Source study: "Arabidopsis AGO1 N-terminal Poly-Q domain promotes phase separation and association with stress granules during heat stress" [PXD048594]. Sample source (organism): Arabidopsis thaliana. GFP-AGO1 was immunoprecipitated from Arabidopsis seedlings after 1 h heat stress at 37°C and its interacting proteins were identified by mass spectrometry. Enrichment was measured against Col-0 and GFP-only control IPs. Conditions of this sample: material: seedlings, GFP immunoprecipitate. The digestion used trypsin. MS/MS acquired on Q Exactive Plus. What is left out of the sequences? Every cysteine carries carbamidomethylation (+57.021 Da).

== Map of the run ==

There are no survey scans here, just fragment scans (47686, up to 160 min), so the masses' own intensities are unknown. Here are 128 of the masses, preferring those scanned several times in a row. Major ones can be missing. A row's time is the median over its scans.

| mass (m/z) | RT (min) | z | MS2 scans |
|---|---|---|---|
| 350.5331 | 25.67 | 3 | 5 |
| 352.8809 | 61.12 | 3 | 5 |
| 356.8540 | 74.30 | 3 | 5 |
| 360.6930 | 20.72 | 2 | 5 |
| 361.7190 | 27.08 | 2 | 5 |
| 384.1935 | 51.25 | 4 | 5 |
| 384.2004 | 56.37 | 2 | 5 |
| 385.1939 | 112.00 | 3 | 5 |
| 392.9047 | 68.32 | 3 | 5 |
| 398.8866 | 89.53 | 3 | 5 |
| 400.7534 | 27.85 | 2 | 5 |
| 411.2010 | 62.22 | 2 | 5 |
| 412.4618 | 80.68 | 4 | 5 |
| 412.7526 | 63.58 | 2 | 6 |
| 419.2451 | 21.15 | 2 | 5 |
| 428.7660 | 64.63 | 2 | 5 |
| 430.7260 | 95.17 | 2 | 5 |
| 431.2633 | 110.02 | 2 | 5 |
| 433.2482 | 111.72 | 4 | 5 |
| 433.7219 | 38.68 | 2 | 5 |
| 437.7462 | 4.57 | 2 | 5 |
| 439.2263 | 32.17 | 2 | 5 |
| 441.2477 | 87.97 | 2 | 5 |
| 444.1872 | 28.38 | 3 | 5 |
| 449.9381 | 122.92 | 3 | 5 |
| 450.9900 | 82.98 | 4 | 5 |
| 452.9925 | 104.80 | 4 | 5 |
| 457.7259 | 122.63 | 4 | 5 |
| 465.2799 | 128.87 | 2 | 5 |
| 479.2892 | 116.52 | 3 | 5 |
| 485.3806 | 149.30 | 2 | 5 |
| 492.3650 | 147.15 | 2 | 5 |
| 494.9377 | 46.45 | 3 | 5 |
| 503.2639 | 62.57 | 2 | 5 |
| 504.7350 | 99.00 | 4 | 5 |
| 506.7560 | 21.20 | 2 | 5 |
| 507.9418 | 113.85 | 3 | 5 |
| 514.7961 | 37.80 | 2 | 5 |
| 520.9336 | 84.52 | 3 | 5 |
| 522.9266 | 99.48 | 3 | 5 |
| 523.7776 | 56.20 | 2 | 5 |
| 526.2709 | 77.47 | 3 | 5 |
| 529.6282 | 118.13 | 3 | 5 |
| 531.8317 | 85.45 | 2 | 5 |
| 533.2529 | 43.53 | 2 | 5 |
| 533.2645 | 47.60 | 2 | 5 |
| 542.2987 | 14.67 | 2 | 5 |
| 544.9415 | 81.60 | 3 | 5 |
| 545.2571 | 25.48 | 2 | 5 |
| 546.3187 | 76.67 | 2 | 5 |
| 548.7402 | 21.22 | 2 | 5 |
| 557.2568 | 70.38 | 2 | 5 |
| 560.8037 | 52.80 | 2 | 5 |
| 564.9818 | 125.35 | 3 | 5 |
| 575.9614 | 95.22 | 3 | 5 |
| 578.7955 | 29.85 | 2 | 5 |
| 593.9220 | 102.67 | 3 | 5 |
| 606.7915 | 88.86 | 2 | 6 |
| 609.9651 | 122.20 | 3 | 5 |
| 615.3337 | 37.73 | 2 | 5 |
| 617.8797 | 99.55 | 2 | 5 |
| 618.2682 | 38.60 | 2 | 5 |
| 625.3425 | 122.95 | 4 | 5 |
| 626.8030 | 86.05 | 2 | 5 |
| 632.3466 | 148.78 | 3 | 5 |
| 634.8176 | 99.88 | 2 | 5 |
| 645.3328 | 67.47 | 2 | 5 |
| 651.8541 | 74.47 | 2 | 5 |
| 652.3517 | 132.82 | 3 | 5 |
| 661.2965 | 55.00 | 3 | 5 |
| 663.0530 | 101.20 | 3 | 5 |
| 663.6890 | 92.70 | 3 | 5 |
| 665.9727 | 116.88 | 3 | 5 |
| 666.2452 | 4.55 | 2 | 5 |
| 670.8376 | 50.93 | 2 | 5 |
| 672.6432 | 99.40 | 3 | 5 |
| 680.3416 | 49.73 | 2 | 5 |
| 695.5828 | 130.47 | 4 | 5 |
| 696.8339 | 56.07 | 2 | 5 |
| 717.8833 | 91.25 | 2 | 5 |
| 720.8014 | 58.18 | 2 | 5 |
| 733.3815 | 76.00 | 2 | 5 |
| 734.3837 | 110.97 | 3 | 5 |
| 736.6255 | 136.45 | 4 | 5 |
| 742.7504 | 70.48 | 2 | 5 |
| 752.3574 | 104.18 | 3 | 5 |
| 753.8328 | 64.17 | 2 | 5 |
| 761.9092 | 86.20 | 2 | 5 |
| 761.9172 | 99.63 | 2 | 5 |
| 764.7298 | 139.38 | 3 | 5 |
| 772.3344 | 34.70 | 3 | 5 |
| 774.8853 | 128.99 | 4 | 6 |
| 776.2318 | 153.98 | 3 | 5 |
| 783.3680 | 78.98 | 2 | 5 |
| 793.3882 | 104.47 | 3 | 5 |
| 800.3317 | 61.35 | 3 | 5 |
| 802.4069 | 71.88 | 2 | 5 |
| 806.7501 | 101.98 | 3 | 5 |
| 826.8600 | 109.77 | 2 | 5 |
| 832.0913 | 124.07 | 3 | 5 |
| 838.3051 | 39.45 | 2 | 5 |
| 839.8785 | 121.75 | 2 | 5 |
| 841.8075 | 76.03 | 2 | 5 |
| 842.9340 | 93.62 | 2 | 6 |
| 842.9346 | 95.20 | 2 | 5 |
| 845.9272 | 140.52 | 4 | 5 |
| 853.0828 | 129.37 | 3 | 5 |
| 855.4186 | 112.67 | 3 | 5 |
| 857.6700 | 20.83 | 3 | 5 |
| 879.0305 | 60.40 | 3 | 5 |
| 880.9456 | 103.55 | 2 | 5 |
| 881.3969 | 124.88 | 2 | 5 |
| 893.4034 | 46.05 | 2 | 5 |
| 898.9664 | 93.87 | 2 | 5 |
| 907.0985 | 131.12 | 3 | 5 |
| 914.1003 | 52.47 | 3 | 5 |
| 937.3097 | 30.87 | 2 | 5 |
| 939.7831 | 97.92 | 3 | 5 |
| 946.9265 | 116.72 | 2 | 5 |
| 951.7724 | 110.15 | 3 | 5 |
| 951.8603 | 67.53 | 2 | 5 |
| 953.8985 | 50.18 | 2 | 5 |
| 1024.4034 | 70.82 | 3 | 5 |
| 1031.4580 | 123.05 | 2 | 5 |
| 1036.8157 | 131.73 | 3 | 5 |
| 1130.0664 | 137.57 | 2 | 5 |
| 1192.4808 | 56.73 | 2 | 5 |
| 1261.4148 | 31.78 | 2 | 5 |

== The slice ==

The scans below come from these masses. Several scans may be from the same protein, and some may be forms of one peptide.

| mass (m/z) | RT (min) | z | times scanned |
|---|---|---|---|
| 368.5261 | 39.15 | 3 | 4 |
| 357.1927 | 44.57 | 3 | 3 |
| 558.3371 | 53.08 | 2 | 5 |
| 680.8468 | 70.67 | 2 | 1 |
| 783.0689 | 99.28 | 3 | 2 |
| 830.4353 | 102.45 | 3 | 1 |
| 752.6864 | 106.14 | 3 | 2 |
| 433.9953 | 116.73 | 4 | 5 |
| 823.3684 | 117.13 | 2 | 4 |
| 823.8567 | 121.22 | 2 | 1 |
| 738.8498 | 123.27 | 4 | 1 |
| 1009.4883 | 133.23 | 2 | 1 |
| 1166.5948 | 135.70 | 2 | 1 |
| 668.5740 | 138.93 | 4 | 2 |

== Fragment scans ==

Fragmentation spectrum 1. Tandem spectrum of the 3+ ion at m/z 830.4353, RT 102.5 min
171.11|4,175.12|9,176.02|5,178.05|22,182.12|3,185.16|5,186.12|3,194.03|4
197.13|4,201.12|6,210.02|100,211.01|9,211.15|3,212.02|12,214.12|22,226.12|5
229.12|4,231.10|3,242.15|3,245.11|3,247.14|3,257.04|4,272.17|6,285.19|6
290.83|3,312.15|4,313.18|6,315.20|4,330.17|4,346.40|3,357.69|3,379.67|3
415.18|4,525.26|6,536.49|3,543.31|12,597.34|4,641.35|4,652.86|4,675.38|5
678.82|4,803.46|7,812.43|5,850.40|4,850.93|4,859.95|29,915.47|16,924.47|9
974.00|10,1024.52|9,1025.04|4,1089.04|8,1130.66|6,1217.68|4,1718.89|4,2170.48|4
Labelled peaks: {"175.12": "y1", "675.38": "y6", "803.46": "y7", "1130.66": "y10", "1217.68": "y11", "652.86": "y12^2+", "1718.89": "y16", "859.95": "y16^2+", "924.47": "y17^2+", "974.00": "y18^2+", "1024.52": "y19^2+", "1089.04": "y20^2+", "214.12": "b3", "313.18": "b4", "850.93": "y16-H2O^2+", "915.47": "y17-H2O^2+", "525.26": "b6-H2O", "186.12": "a3", "285.19": "a4", "242.15": "int(AAV)", "312.15": "int(VET-H2O)", "315.20": "int(KSV)", "330.17": "int(VET)", "415.18": "int(PTTD)"}
Candidates: {"AAAVETVEPTTDSSIVDKSVNSIR": 0.90}

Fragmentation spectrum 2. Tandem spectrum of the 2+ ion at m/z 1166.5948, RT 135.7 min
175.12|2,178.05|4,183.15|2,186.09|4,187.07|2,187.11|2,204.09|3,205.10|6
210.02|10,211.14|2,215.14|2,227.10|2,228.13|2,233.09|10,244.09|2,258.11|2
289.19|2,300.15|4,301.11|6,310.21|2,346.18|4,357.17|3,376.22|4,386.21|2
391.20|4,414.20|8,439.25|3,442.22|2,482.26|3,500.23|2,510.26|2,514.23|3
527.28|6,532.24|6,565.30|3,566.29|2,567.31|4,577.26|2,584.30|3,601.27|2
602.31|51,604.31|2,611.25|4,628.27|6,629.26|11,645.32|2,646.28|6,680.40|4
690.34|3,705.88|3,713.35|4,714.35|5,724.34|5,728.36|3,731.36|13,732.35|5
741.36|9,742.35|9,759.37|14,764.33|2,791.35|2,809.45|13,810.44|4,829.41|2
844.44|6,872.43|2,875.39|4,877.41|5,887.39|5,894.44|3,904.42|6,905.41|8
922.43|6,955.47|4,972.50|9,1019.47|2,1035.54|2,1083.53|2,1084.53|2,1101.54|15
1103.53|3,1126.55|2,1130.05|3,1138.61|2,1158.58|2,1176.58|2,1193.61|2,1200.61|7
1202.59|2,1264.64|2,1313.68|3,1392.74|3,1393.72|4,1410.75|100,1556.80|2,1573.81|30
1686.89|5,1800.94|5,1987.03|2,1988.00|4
Labelled peaks: {"289.19": "y3", "376.22": "y4", "602.31": "y6", "731.36": "y7", "844.44": "y8", "972.50": "y9", "1101.54": "y10", "1200.61": "y11", "1410.75": "y13", "705.88": "y13^2+", "1573.81": "y14", "1686.89": "y15", "1800.94": "y16", "233.09": "b2", "346.18": "b3", "532.24": "b5", "646.28": "b6", "759.37": "b7", "922.43": "b8", "584.30": "y6-H2O", "713.35": "y7-H2O", "955.47": "y9-NH3", "1083.53": "y10-H2O", "1392.74": "y13-H2O", "1393.72": "y13-NH3", "1556.80": "y14-NH3", "514.23": "b5-H2O", "628.27": "b6-H2O", "629.26": "b6-NH3", "741.36": "b7-H2O", "742.35": "b7-NH3", "904.42": "b8-H2O", "905.41": "b8-NH3", "205.10": "a2", "894.44": "a8", "183.15": "int(PL-CO)", "187.07": "int(GE)", "211.14": "int(PL)", "227.10": "int(EP)", "228.13": "int(NL)", "244.09": "int(EN)", "258.11": "int(EQ)", "300.15": "int(LGE)", "301.11": "int(GEN)", "310.21": "int(PLV)", "357.17": "int(ENL)", "391.20": "int(NLY)", "414.20": "int(LGEN)", "439.25": "int(PLVE)", "680.40": "int(PLVEQL)"}
Candidates: {"TMLGENLYPLVEQLEPESAAK": 0.99}

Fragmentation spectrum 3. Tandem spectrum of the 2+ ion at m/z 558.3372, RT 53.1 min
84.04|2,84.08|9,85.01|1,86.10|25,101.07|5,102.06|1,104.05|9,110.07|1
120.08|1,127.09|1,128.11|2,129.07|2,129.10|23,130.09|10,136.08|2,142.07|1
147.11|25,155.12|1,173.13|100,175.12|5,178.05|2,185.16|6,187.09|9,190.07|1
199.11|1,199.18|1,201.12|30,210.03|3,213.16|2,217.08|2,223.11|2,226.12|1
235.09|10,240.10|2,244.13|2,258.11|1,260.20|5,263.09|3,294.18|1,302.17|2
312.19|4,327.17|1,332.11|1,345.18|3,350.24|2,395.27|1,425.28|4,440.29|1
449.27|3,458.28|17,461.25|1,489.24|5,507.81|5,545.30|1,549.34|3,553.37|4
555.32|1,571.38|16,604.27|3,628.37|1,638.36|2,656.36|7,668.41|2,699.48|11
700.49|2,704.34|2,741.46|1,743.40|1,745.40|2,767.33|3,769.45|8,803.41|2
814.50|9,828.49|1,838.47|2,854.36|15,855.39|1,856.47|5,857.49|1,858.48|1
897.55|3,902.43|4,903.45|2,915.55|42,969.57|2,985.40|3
Labelled peaks: {"147.11": "y1", "260.20": "y2", "571.38": "y5", "699.48": "y6", "350.24": "y6^2+", "814.50": "y7", "915.55": "y8", "458.28": "y8^2+", "507.81": "y9^2+", "201.12": "b2", "302.17": "b3", "743.40": "b7", "856.47": "b8", "129.10": "y1-H2O", "130.09": "y1-NH3", "553.37": "y5-H2O", "897.55": "y8-H2O", "449.27": "y8-H2O^2+", "838.47": "b8-H2O", "173.13": "a2", "199.11": "int(PT)", "217.08": "int(TD)", "244.13": "int(DK)", "294.18": "int(PTL-H2O)", "312.19": "int(PTL)", "327.17": "int(TDK-H2O)", "345.18": "int(TDK)", "425.28": "int(PTLI)", "440.29": "int(KPTL)", "84.08": "immonium K-NH3", "86.10": "immonium L/I"}
Candidates: {"TVTDKPTLIK": 0.99}

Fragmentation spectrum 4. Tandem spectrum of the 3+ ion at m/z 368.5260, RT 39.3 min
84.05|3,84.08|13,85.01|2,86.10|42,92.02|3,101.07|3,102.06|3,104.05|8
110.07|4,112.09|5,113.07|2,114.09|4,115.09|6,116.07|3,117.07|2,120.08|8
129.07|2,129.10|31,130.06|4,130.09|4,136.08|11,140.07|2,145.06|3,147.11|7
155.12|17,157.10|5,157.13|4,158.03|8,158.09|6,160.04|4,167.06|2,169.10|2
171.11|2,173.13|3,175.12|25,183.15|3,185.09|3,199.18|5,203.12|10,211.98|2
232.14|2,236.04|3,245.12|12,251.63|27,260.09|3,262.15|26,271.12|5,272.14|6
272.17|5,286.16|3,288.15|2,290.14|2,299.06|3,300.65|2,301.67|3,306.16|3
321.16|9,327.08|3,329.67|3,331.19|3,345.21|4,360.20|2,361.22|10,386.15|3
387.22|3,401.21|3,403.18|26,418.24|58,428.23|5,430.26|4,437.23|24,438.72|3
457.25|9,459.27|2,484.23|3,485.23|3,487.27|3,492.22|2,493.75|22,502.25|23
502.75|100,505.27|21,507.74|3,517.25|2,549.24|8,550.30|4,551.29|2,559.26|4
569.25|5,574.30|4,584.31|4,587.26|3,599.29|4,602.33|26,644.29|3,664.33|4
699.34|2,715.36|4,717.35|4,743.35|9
Labelled peaks: {"175.12": "y1", "262.15": "y2", "361.22": "y3", "418.24": "y4", "505.27": "y5", "602.33": "y6", "301.67": "y6^2+", "717.35": "y7", "437.23": "y8^2+", "502.75": "y9^2+", "387.22": "b3", "502.25": "b4", "251.63": "b4^2+", "599.29": "b5", "743.35": "b7", "158.09": "y1-NH3", "245.12": "y2-NH3", "401.21": "y4-NH3", "487.27": "y5-H2O", "584.31": "y6-H2O", "699.34": "y7-H2O", "428.23": "y8-H2O^2+", "493.75": "y9-H2O^2+", "484.23": "b4-H2O", "203.12": "a2", "715.36": "a7", "117.07": "int(SG-CO)", "129.10": "int(GV-CO)", "145.06": "int(SG)", "157.10": "int(GV)", "185.09": "int(PS)", "272.14": "int(RD)", "288.15": "int(MR)", "403.18": "int(MRD)", "104.05": "immonium M", "112.09": "immonium R-NH3"}
Candidates: {"VMRDPSGVSR": 0.99}

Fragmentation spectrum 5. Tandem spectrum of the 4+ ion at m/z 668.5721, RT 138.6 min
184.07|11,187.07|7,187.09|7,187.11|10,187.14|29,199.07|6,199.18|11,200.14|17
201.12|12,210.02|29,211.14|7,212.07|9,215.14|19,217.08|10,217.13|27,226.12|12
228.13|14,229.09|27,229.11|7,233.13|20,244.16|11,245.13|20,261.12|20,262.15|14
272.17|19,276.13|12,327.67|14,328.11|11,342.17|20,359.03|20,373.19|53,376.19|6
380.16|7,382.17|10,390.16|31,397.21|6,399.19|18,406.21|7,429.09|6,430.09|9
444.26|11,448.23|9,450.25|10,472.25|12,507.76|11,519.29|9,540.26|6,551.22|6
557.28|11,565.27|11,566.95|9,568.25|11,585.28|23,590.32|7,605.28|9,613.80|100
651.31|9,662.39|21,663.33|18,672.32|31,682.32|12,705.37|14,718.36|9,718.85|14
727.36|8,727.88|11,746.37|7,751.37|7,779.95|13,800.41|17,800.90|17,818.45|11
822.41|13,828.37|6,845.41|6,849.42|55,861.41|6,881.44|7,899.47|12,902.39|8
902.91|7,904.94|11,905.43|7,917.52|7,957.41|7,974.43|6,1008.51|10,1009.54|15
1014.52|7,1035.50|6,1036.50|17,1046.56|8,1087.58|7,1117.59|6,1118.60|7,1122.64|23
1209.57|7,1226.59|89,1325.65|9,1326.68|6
Labelled peaks: {"262.15": "y2", "448.23": "y3", "672.32": "y5", "800.41": "y6", "899.47": "y7", "450.25": "y7^2+", "1014.52": "y8", "507.76": "y8^2+", "565.27": "y9^2+", "1226.59": "y10", "613.80": "y10^2+", "1325.65": "y11", "663.33": "y11^2+", "727.36": "y12^2+", "800.90": "y13^2+", "849.42": "y14^2+", "229.09": "b2", "342.17": "b3", "399.19": "b4", "585.28": "b5", "682.32": "b6", "845.41": "b7", "974.43": "b8", "245.13": "y2-NH3", "1209.57": "y10-NH3", "605.28": "y10-NH3^2+", "718.36": "y12-H2O^2+", "718.85": "y12-NH3^2+", "904.94": "y15-H2O^2+", "905.43": "y15-NH3^2+", "212.07": "b2-NH3", "382.17": "b4-NH3", "568.25": "b5-NH3", "828.37": "b7-NH3", "957.41": "b8-NH3", "1035.50": "b18-NH3^2+", "557.28": "a5", "200.14": "int(NL-CO)", "228.13": "int(NL)", "233.13": "int(PY-CO)", "261.12": "int(PY)", "276.13": "int(FQ)", "328.11": "int(PDD)", "373.19": "int(PFQ)", "390.16": "int(PYE)", "472.25": "int(PFQV)"}
Candidates: {"NNLGWPYEPFQVPDDVKSHWSR": 0.99}

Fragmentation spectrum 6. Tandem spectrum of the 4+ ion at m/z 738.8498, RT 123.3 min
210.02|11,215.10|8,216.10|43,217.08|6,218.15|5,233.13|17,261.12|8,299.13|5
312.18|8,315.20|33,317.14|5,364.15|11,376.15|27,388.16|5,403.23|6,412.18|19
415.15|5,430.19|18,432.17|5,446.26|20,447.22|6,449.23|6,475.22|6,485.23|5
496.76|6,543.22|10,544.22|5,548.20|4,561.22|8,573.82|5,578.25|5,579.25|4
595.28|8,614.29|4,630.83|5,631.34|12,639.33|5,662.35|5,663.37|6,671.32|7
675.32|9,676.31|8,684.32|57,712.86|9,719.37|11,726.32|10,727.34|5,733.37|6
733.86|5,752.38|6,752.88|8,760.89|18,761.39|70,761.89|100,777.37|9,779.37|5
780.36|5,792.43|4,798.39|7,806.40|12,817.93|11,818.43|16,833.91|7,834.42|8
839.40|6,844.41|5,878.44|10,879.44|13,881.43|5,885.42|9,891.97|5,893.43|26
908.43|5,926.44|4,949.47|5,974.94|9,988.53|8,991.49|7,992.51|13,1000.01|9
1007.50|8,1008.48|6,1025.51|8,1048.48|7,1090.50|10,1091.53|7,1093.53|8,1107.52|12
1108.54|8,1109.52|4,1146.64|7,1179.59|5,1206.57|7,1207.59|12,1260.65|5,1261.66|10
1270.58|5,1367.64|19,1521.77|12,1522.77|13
Labelled peaks: {"312.18": "y2", "449.23": "y3", "662.35": "y6", "719.37": "y7", "806.40": "y8", "893.43": "y9", "447.22": "y9^2+", "496.76": "y10^2+", "1107.52": "y11", "1270.58": "y12", "1367.64": "y13", "684.32": "y13^2+", "733.86": "y14^2+", "777.37": "y15^2+", "833.91": "y16^2+", "215.10": "b2", "430.19": "b4", "1090.50": "y11-NH3", "675.32": "y13-H2O^2+", "412.18": "b4-H2O", "543.22": "b5-H2O", "376.15": "int(PYD)", "475.22": "int(VPYD)", "595.28": "int(PGPTQN)", "834.42": "y16^2+ iso1"}
Candidates: {"DVNTMPGPTQNMLSVPYDVSSGGGVHHR": 0.99}

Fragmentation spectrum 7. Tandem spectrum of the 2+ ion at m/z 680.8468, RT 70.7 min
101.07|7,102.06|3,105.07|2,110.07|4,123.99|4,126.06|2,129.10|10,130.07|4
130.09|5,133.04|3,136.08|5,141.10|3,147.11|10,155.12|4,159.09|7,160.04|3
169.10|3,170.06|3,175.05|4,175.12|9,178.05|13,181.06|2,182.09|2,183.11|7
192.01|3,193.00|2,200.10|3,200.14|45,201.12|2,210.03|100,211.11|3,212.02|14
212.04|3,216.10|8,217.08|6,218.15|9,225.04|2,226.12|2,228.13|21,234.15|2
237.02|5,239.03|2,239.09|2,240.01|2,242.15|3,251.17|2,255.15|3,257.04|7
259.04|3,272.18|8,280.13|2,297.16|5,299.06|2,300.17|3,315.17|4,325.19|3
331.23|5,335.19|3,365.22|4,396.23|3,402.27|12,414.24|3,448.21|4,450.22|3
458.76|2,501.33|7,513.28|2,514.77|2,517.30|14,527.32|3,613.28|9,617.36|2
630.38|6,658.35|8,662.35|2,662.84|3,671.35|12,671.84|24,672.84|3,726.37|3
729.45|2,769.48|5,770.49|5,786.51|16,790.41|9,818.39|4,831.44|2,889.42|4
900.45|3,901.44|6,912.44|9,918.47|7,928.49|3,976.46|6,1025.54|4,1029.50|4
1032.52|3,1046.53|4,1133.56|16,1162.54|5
Labelled peaks: {"147.11": "y1", "218.15": "y2", "331.23": "y3", "402.27": "y4", "517.30": "y5", "630.38": "y6", "790.41": "y7", "918.47": "y8", "1046.53": "y9", "1133.56": "y10", "228.13": "b2", "315.17": "b3", "129.10": "y1-H2O", "130.09": "y1-NH3", "201.12": "y2-NH3", "901.44": "y8-NH3", "1029.50": "y9-NH3", "211.11": "b2-NH3", "297.16": "b3-H2O", "200.14": "a2", "671.84": "p-H2O^2+", "101.07": "immonium Q", "133.04": "immonium C(cam)"}
Candidates: {"NLSQQCLN[Deamidated]ALAK": 0.99}

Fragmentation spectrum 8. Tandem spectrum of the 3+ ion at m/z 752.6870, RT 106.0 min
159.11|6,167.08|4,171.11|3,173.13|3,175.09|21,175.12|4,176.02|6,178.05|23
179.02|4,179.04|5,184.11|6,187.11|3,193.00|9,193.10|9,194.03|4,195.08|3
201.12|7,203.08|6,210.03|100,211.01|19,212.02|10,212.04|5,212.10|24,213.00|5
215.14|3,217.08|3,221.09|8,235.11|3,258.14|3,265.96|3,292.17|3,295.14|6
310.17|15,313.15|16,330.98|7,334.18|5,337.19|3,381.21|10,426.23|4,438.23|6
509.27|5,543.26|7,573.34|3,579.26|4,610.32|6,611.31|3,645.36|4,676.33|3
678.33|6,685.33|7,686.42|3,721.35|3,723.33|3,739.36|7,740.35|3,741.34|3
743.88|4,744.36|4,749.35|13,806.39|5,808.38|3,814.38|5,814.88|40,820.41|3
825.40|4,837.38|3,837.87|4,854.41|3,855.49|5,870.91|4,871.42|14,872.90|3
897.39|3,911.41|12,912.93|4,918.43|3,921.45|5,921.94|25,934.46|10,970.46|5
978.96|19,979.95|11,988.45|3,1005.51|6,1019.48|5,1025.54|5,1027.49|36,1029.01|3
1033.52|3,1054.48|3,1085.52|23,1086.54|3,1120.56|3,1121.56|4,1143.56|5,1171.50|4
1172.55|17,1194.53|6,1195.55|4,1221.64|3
Labelled peaks: {"310.17": "y2", "381.21": "y3", "438.23": "y4", "509.27": "y5", "610.32": "y6", "739.36": "y7", "911.41": "y9", "1194.53": "y12", "749.35": "y14^2+", "814.88": "y15^2+", "871.42": "y16^2+", "921.94": "y17^2+", "978.96": "y18^2+", "1027.49": "y19^2+", "685.33": "y19^3+", "203.08": "b2", "292.17": "y2-H2O", "721.35": "y7-H2O", "740.35": "y14-H2O^2+", "912.93": "y17-H2O^2+", "741.34": "b7-H2O", "175.09": "a2", "295.14": "int(PNT-H2O)", "313.15": "int(PNT)", "426.23": "int(PNTL)"}
Candidates: {"AMPNTLMFRPADGN[Deamidated]ETAGAYK": 0.98}

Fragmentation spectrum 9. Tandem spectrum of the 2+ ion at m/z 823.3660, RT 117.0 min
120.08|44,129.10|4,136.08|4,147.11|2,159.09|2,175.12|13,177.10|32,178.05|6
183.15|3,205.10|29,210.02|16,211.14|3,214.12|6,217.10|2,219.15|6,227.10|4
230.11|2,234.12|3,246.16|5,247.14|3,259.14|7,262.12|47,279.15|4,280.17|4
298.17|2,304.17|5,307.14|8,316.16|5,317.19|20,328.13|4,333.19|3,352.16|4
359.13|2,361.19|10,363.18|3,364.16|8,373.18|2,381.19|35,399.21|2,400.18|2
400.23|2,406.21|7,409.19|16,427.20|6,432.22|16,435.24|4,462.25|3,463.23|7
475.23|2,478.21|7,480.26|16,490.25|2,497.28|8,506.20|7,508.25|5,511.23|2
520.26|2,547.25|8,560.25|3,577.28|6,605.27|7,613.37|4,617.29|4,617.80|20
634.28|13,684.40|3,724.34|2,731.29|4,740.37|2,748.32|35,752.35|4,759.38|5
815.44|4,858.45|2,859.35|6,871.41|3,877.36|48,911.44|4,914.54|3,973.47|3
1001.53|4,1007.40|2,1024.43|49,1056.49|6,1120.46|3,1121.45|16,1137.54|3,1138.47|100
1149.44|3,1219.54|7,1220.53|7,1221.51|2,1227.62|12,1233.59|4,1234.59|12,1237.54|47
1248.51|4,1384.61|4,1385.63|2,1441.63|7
Labelled peaks: {"175.12": "y1", "246.16": "y2", "317.19": "y3", "432.22": "y4", "547.25": "y5", "634.28": "y6", "748.32": "y7", "877.36": "y8", "1024.43": "y9", "1138.47": "y10", "1237.54": "y11", "1384.61": "y12", "1441.63": "y13", "205.10": "b2", "262.12": "b3", "409.19": "b4", "508.25": "b5", "731.29": "y7-NH3", "859.35": "y8-H2O", "1007.40": "y9-NH3", "1120.46": "y10-H2O", "1121.45": "y10-NH3", "1219.54": "y11-H2O", "1220.53": "y11-NH3", "490.25": "b5-H2O", "605.27": "b6-NH3", "752.35": "b7-NH3", "177.10": "a2", "234.12": "a3", "381.19": "a4", "480.26": "a5", "214.12": "int(VN)", "219.15": "int(FV-CO)", "247.14": "int(FV)", "304.17": "int(GFV)", "352.16": "int(FGF)", "361.19": "int(FVN)", "120.08": "immonium F"}
Candidates: {"GFGFVNFENSDDAAR": 0.99}

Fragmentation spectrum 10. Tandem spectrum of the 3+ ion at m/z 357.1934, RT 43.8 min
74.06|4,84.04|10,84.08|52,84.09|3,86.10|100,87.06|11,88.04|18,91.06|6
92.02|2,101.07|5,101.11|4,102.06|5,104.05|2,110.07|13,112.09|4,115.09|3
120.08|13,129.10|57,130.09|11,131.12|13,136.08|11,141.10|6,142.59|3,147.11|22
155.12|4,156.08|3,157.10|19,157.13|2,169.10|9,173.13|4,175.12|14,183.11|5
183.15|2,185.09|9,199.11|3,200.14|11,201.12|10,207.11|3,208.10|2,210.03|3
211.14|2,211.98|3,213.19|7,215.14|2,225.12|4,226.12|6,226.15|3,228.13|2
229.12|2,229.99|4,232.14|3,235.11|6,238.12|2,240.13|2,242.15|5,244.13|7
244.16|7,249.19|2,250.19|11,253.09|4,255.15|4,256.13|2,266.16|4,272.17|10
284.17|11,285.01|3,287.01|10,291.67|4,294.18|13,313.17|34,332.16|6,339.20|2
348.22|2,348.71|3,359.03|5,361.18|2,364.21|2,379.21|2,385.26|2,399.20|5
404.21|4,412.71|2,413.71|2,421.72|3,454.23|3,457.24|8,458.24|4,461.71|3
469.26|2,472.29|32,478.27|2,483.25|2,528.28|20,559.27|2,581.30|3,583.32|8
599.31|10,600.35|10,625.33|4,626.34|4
Labelled peaks: {"147.11": "y1", "74.06": "y1^2+", "284.17": "y2", "142.59": "y2^2+", "399.20": "y3", "599.31": "y5", "364.21": "y6^2+", "421.72": "y7^2+", "478.27": "y8^2+", "228.13": "b2", "129.10": "y1-H2O", "130.09": "y1-NH3", "266.16": "y2-H2O", "581.30": "y5-H2O", "412.71": "y7-H2O^2+", "469.26": "y8-H2O^2+", "454.23": "b4-NH3", "87.06": "a1", "200.14": "a2", "84.08": "immonium K-NH3", "86.10": "immonium L/I", "88.04": "immonium D", "101.11": "immonium K", "110.07": "immonium H"}
Candidates: {"NLDKSIDHK": 0.99}

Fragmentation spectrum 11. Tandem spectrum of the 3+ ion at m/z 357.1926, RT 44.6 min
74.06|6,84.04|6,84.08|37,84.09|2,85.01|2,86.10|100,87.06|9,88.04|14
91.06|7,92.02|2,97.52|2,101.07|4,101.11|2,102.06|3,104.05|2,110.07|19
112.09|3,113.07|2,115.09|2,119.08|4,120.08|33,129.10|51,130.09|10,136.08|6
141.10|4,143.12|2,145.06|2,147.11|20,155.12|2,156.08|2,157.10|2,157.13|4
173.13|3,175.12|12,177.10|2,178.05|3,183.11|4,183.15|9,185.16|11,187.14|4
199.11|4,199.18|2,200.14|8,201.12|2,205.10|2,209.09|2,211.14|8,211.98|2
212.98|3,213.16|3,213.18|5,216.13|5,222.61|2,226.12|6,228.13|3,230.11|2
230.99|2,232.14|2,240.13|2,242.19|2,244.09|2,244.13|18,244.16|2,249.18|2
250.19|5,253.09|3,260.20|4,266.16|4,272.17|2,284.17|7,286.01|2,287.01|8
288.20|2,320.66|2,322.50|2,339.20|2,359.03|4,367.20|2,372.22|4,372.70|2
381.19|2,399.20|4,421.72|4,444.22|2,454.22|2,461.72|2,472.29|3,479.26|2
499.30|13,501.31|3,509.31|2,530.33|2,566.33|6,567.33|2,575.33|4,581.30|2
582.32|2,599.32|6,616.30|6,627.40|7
The same precursor as scan 10. Shared peaks include scan 10's b2, y1, y1^2+, y2, y3, y5 and y7^2+.
Labelled peaks: {"147.11": "y1", "74.06": "y1^2+", "284.17": "y2", "399.20": "y3", "599.32": "y5", "421.72": "y7^2+", "228.13": "b2", "129.10": "y1-H2O", "130.09": "y1-NH3", "266.16": "y2-H2O", "381.19": "y3-H2O", "581.30": "y5-H2O", "454.22": "b4-NH3", "87.06": "a1", "200.14": "a2", "84.08": "immonium K-NH3", "86.10": "immonium L/I", "88.04": "immonium D", "101.11": "immonium K", "110.07": "immonium H"}
Candidates: {"NLDKSIDHK": 0.99}

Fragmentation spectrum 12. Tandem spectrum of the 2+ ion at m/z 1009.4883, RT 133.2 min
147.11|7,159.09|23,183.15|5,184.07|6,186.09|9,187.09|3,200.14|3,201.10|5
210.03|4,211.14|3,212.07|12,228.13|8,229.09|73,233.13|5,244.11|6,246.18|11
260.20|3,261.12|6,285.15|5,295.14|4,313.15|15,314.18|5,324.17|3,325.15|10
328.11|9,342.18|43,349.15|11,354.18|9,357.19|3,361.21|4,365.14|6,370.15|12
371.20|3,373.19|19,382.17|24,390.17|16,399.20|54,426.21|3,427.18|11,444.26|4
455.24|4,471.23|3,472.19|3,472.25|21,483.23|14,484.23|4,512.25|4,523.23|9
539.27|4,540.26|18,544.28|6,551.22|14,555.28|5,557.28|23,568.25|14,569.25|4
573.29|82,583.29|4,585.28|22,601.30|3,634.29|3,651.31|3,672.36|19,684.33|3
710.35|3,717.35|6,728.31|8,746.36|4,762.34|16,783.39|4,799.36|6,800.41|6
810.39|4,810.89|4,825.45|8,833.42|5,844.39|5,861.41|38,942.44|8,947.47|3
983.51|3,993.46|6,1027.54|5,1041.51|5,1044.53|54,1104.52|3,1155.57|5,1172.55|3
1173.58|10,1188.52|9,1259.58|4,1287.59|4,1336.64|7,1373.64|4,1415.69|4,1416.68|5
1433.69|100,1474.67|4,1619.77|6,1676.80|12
Compared with scan 5, the neutral mass is about 653.30 Da lighter. Recurring here: scan 5's b2, b3, b4 and b5. Shifted by that mass: that scan's y6 to 147.11 (y1 here), y10 to 573.29 (y5 here), y11 to 672.36 (y6 here).
Labelled peaks: {"147.11": "y1", "246.18": "y2", "361.21": "y3", "573.29": "y5", "672.36": "y6", "800.41": "y7", "947.47": "y8", "1044.53": "y9", "1173.58": "y10", "1336.64": "y11", "1433.69": "y12", "717.35": "y12^2+", "1619.77": "y13", "810.39": "y13^2+", "1676.80": "y14", "229.09": "b2", "342.18": "b3", "399.20": "b4", "585.28": "b5", "783.39": "y7-NH3", "1155.57": "y10-H2O", "1415.69": "y12-H2O", "1416.68": "y12-NH3", "212.07": "b2-NH3", "324.17": "b3-H2O", "325.15": "b3-NH3", "382.17": "b4-NH3", "568.25": "b5-NH3", "201.10": "a2", "314.18": "a3", "371.20": "a4", "557.28": "a5", "200.14": "int(NL-CO)", "228.13": "int(NL)", "233.13": "int(PY-CO)", "244.11": "int(GW)", "261.12": "int(PY)", "285.15": "int(NLG)", "328.11": "int(PDD)", "357.19": "int(LGW)", "373.19": "int(PFQ)", "390.17": "int(PYE)", "427.18": "int(VPDD)", "471.23": "int(NLGW)", "472.25": "int(PFQV)", "634.29": "int(PYEPF)", "684.33": "int(PFQVPD)", "762.34": "int(PYEPFQ)", "159.09": "immonium W", "810.89": "y13^2+ iso1"}
Candidates: {"NNLGWPYEPFQVPDDVK": 0.99}

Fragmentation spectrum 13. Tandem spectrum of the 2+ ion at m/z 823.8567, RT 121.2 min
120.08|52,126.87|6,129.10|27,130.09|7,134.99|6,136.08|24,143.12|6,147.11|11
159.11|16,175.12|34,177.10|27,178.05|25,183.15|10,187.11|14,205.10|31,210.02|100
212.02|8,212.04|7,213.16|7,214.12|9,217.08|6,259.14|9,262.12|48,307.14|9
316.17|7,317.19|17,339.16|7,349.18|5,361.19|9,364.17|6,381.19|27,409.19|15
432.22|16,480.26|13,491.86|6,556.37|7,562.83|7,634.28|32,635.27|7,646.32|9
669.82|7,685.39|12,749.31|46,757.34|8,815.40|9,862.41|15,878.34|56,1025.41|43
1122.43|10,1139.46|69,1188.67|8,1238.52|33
Compared with scan 9, the neutral mass is about 0.98 Da heavier. Shared peaks include scan 9's b2, b3, b4, y1, y3, y4 and y6. Moved by the same mass: that scan's y7 to 749.31, y8 to 878.34, y9 to 1025.41, y10 to 1139.46, y11 to 1238.52.
Labelled peaks: {"175.12": "y1", "317.19": "y3", "432.22": "y4", "634.28": "y6", "749.31": "y7", "878.34": "y8", "1025.41": "y9", "1139.46": "y10", "1238.52": "y11", "205.10": "b2", "262.12": "b3", "409.19": "b4", "1122.43": "y10-NH3", "177.10": "a2", "381.19": "a4", "214.12": "int(VN)", "361.19": "int(FVN)", "120.08": "immonium F"}
Candidates: {"GFGFVNFEN[Deamidated]SDDAAR": 0.98}

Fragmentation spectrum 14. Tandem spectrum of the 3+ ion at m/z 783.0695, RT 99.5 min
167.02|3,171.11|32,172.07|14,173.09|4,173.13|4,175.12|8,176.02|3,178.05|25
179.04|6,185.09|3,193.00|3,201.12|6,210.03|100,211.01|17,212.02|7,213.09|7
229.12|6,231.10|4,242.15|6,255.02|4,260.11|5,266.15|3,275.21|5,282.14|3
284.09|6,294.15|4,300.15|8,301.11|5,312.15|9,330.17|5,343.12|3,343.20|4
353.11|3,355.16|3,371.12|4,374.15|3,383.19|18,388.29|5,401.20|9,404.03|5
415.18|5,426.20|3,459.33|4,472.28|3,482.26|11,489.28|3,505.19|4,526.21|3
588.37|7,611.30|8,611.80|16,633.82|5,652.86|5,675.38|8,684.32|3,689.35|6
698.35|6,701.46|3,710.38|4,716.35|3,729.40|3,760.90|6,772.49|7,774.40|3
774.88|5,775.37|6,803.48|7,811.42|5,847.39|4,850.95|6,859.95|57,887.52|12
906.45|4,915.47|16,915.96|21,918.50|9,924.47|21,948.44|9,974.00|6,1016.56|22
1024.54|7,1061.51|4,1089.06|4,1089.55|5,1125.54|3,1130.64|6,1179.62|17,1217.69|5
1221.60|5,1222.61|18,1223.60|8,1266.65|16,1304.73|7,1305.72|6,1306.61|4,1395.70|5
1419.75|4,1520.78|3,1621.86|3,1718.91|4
Relative to scan 1, this peptide measures about 142.10 Da lighter. Recurring here: scan 1's y10, y11, y12^2+, y16, y16^2+, y17^2+, y18^2+ and y20^2+.
Labelled peaks: {"175.12": "y1", "489.28": "y4", "675.38": "y6", "803.48": "y7", "918.50": "y8", "1130.64": "y10", "1217.69": "y11", "1304.73": "y12", "652.86": "y12^2+", "1419.75": "y13", "710.38": "y13^2+", "1520.78": "y14", "760.90": "y14^2+", "1621.86": "y15", "811.42": "y15^2+", "1718.91": "y16", "859.95": "y16^2+", "924.47": "y17^2+", "974.00": "y18^2+", "1024.54": "y19^2+", "1089.06": "y20^2+", "171.11": "b2", "300.15": "b3", "401.20": "b4", "850.95": "y16-H2O^2+", "915.47": "y17-H2O^2+", "915.96": "y17-NH3^2+", "282.14": "b3-H2O", "383.19": "b4-H2O", "482.26": "b5-H2O", "611.30": "b6-H2O", "312.15": "int(VET-H2O)", "330.17": "int(VET)", "343.20": "int(VDK)", "415.18": "int(PTTD)"}
Candidates: {"AVETVEPTTDSSIVDKSVNSIR": 0.99}

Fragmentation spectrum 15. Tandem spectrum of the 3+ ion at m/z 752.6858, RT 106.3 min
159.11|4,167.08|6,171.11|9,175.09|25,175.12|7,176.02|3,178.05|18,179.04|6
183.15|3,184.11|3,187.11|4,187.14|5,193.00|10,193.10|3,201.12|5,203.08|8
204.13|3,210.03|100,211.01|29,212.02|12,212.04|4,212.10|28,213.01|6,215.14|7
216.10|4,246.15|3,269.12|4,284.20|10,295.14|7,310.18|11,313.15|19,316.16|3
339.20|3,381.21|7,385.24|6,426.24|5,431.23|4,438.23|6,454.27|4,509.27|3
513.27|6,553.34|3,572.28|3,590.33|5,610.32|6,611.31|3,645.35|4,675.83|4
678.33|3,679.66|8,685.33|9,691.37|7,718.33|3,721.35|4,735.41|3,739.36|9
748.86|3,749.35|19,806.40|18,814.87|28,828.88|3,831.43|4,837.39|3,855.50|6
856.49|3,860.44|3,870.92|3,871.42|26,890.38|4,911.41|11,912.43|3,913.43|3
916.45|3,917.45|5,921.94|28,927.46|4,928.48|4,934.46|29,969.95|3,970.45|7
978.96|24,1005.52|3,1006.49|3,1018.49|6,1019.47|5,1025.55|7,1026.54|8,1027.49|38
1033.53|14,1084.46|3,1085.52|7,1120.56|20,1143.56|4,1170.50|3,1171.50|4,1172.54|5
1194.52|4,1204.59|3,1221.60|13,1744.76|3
The same precursor as scan 8 and at about the same time. Recurring here: scan 8's y12, y14^2+, y15^2+, y16^2+, y17^2+, y18^2+, y19^2+ and y19^3+.
Labelled peaks: {"310.18": "y2", "381.21": "y3", "438.23": "y4", "509.27": "y5", "610.32": "y6", "739.36": "y7", "911.41": "y9", "1194.52": "y12", "749.35": "y14^2+", "814.87": "y15^2+", "871.42": "y16^2+", "921.94": "y17^2+", "978.96": "y18^2+", "1027.49": "y19^2+", "685.33": "y19^3+", "203.08": "b2", "721.35": "y7-H2O", "969.95": "y18-H2O^2+", "970.45": "y18-NH3^2+", "175.09": "a2", "295.14": "int(PNT-H2O)", "313.15": "int(PNT)", "426.24": "int(PNTL)"}
Candidates: {"AMPNTLMFRPADGN[Deamidated]ETAGAYK": 0.98}

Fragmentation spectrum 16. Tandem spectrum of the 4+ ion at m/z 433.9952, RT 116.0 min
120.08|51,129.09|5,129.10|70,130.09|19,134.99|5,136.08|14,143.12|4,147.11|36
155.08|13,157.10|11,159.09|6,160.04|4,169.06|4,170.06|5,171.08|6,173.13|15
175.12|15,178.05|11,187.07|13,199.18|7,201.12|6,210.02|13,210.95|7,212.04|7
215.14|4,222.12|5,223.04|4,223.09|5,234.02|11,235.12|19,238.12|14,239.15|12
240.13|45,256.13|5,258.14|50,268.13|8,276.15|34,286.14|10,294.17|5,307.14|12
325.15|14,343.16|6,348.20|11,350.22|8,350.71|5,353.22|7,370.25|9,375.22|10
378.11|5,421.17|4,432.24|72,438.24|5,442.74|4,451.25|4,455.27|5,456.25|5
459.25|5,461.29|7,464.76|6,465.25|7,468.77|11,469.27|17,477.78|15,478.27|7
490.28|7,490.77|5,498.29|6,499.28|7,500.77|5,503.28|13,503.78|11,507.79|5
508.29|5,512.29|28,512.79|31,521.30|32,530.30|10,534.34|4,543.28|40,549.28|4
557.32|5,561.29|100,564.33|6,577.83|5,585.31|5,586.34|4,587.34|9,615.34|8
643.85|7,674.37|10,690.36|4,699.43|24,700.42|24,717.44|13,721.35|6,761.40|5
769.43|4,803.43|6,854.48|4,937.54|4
Labelled peaks: {"147.11": "y1", "276.15": "y2", "375.22": "y3", "432.24": "y4", "561.29": "y5", "674.37": "y6", "761.40": "y7", "370.25": "b3", "717.44": "b6", "530.30": "b10^2+", "129.10": "y1-H2O", "130.09": "y1-NH3", "258.14": "y2-H2O", "543.28": "y5-H2O", "239.15": "b2-H2O", "240.13": "b2-NH3", "120.08": "b2-H2O^2+", "353.22": "b3-NH3", "586.34": "b5-H2O", "294.17": "b5-NH3^2+", "699.43": "b6-H2O", "700.42": "b6-NH3", "350.22": "b6-H2O^2+", "350.71": "b6-NH3^2+", "854.48": "b8-NH3", "477.78": "b9-H2O^2+", "478.27": "b9-NH3^2+", "521.30": "b10-H2O^2+", "577.83": "b11-H2O^2+", "155.08": "int(PG)", "157.10": "int(GV)", "169.06": "int(EG-H2O)", "173.13": "int(SI-CO)", "187.07": "int(EG)", "201.12": "int(SI)", "235.12": "int(PH)", "238.12": "int(PGT-H2O)", "256.13": "int(PGT)", "268.13": "int(EGV-H2O)", "286.14": "int(EGV)", "343.16": "int(PGTS)", "348.20": "int(LPH)", "456.25": "int(PGTSI)", "461.29": "int(LPHL)"}
Candidates: {"QKLPHLPGTSIEGVEK": 0.99}

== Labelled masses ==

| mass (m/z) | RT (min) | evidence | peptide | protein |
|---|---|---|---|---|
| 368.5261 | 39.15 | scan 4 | VMRDPSGVSR | PAB8 |
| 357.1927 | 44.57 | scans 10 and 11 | NLDKSIDHK | PAB8 |
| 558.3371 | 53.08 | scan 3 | TVTDKPTLIK | TKL-1 |
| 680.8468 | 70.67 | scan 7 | NLSQQCLN[Deamidated]ALAK | TKL-1 (or a close relative) |
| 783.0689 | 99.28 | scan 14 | AVETVEPTTDSSIVDKSVNSIR | TKL-1 |
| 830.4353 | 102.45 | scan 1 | AAAVETVEPTTDSSIVDKSVNSIR | TKL-1 |
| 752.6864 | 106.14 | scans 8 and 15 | AMPNTLMFRPADGN[Deamidated]ETAGAYK | TKL-1 |
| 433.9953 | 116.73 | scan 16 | QKLPHLPGTSIEGVEK | TKL-1 |
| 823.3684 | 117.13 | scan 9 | GFGFVNFENSDDAAR | PAB8 |
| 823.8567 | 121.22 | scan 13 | GFGFVNFEN[Deamidated]SDDAAR | PAB8 |
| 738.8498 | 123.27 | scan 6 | DVNTMPGPTQNMLSVPYDVSSGGGVHHR | PAB8 |
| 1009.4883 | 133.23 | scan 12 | NNLGWPYEPFQVPDDVK | TKL-1 |
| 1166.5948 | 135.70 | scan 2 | TMLGENLYPLVEQLEPESAAK | PAB8 |
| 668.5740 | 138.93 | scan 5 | NNLGWPYEPFQVPDDVKSHWSR | TKL-1 |

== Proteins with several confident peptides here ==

- Scans 1, 3, 5, 7, 8, 12, 14, 15 and 16: 8 peptides of Transketolase-1, chloroplastic (TKL-1, Q8RWV0). These scans cover residues 66-89, 312-321, 354-375, 435-446, 562-582 and 599-614 of its 741 residues. 1 of the peptides could also come from a close relative.
- Scans 2, 4, 6, 9, 10, 11 and 13: 5 peptides of Polyadenylate-binding protein 8 (PAB8, Q9FXA2). These scans cover residues 139-147, 265-279, 358-367, 537-564 and 591-611 of its 671 residues.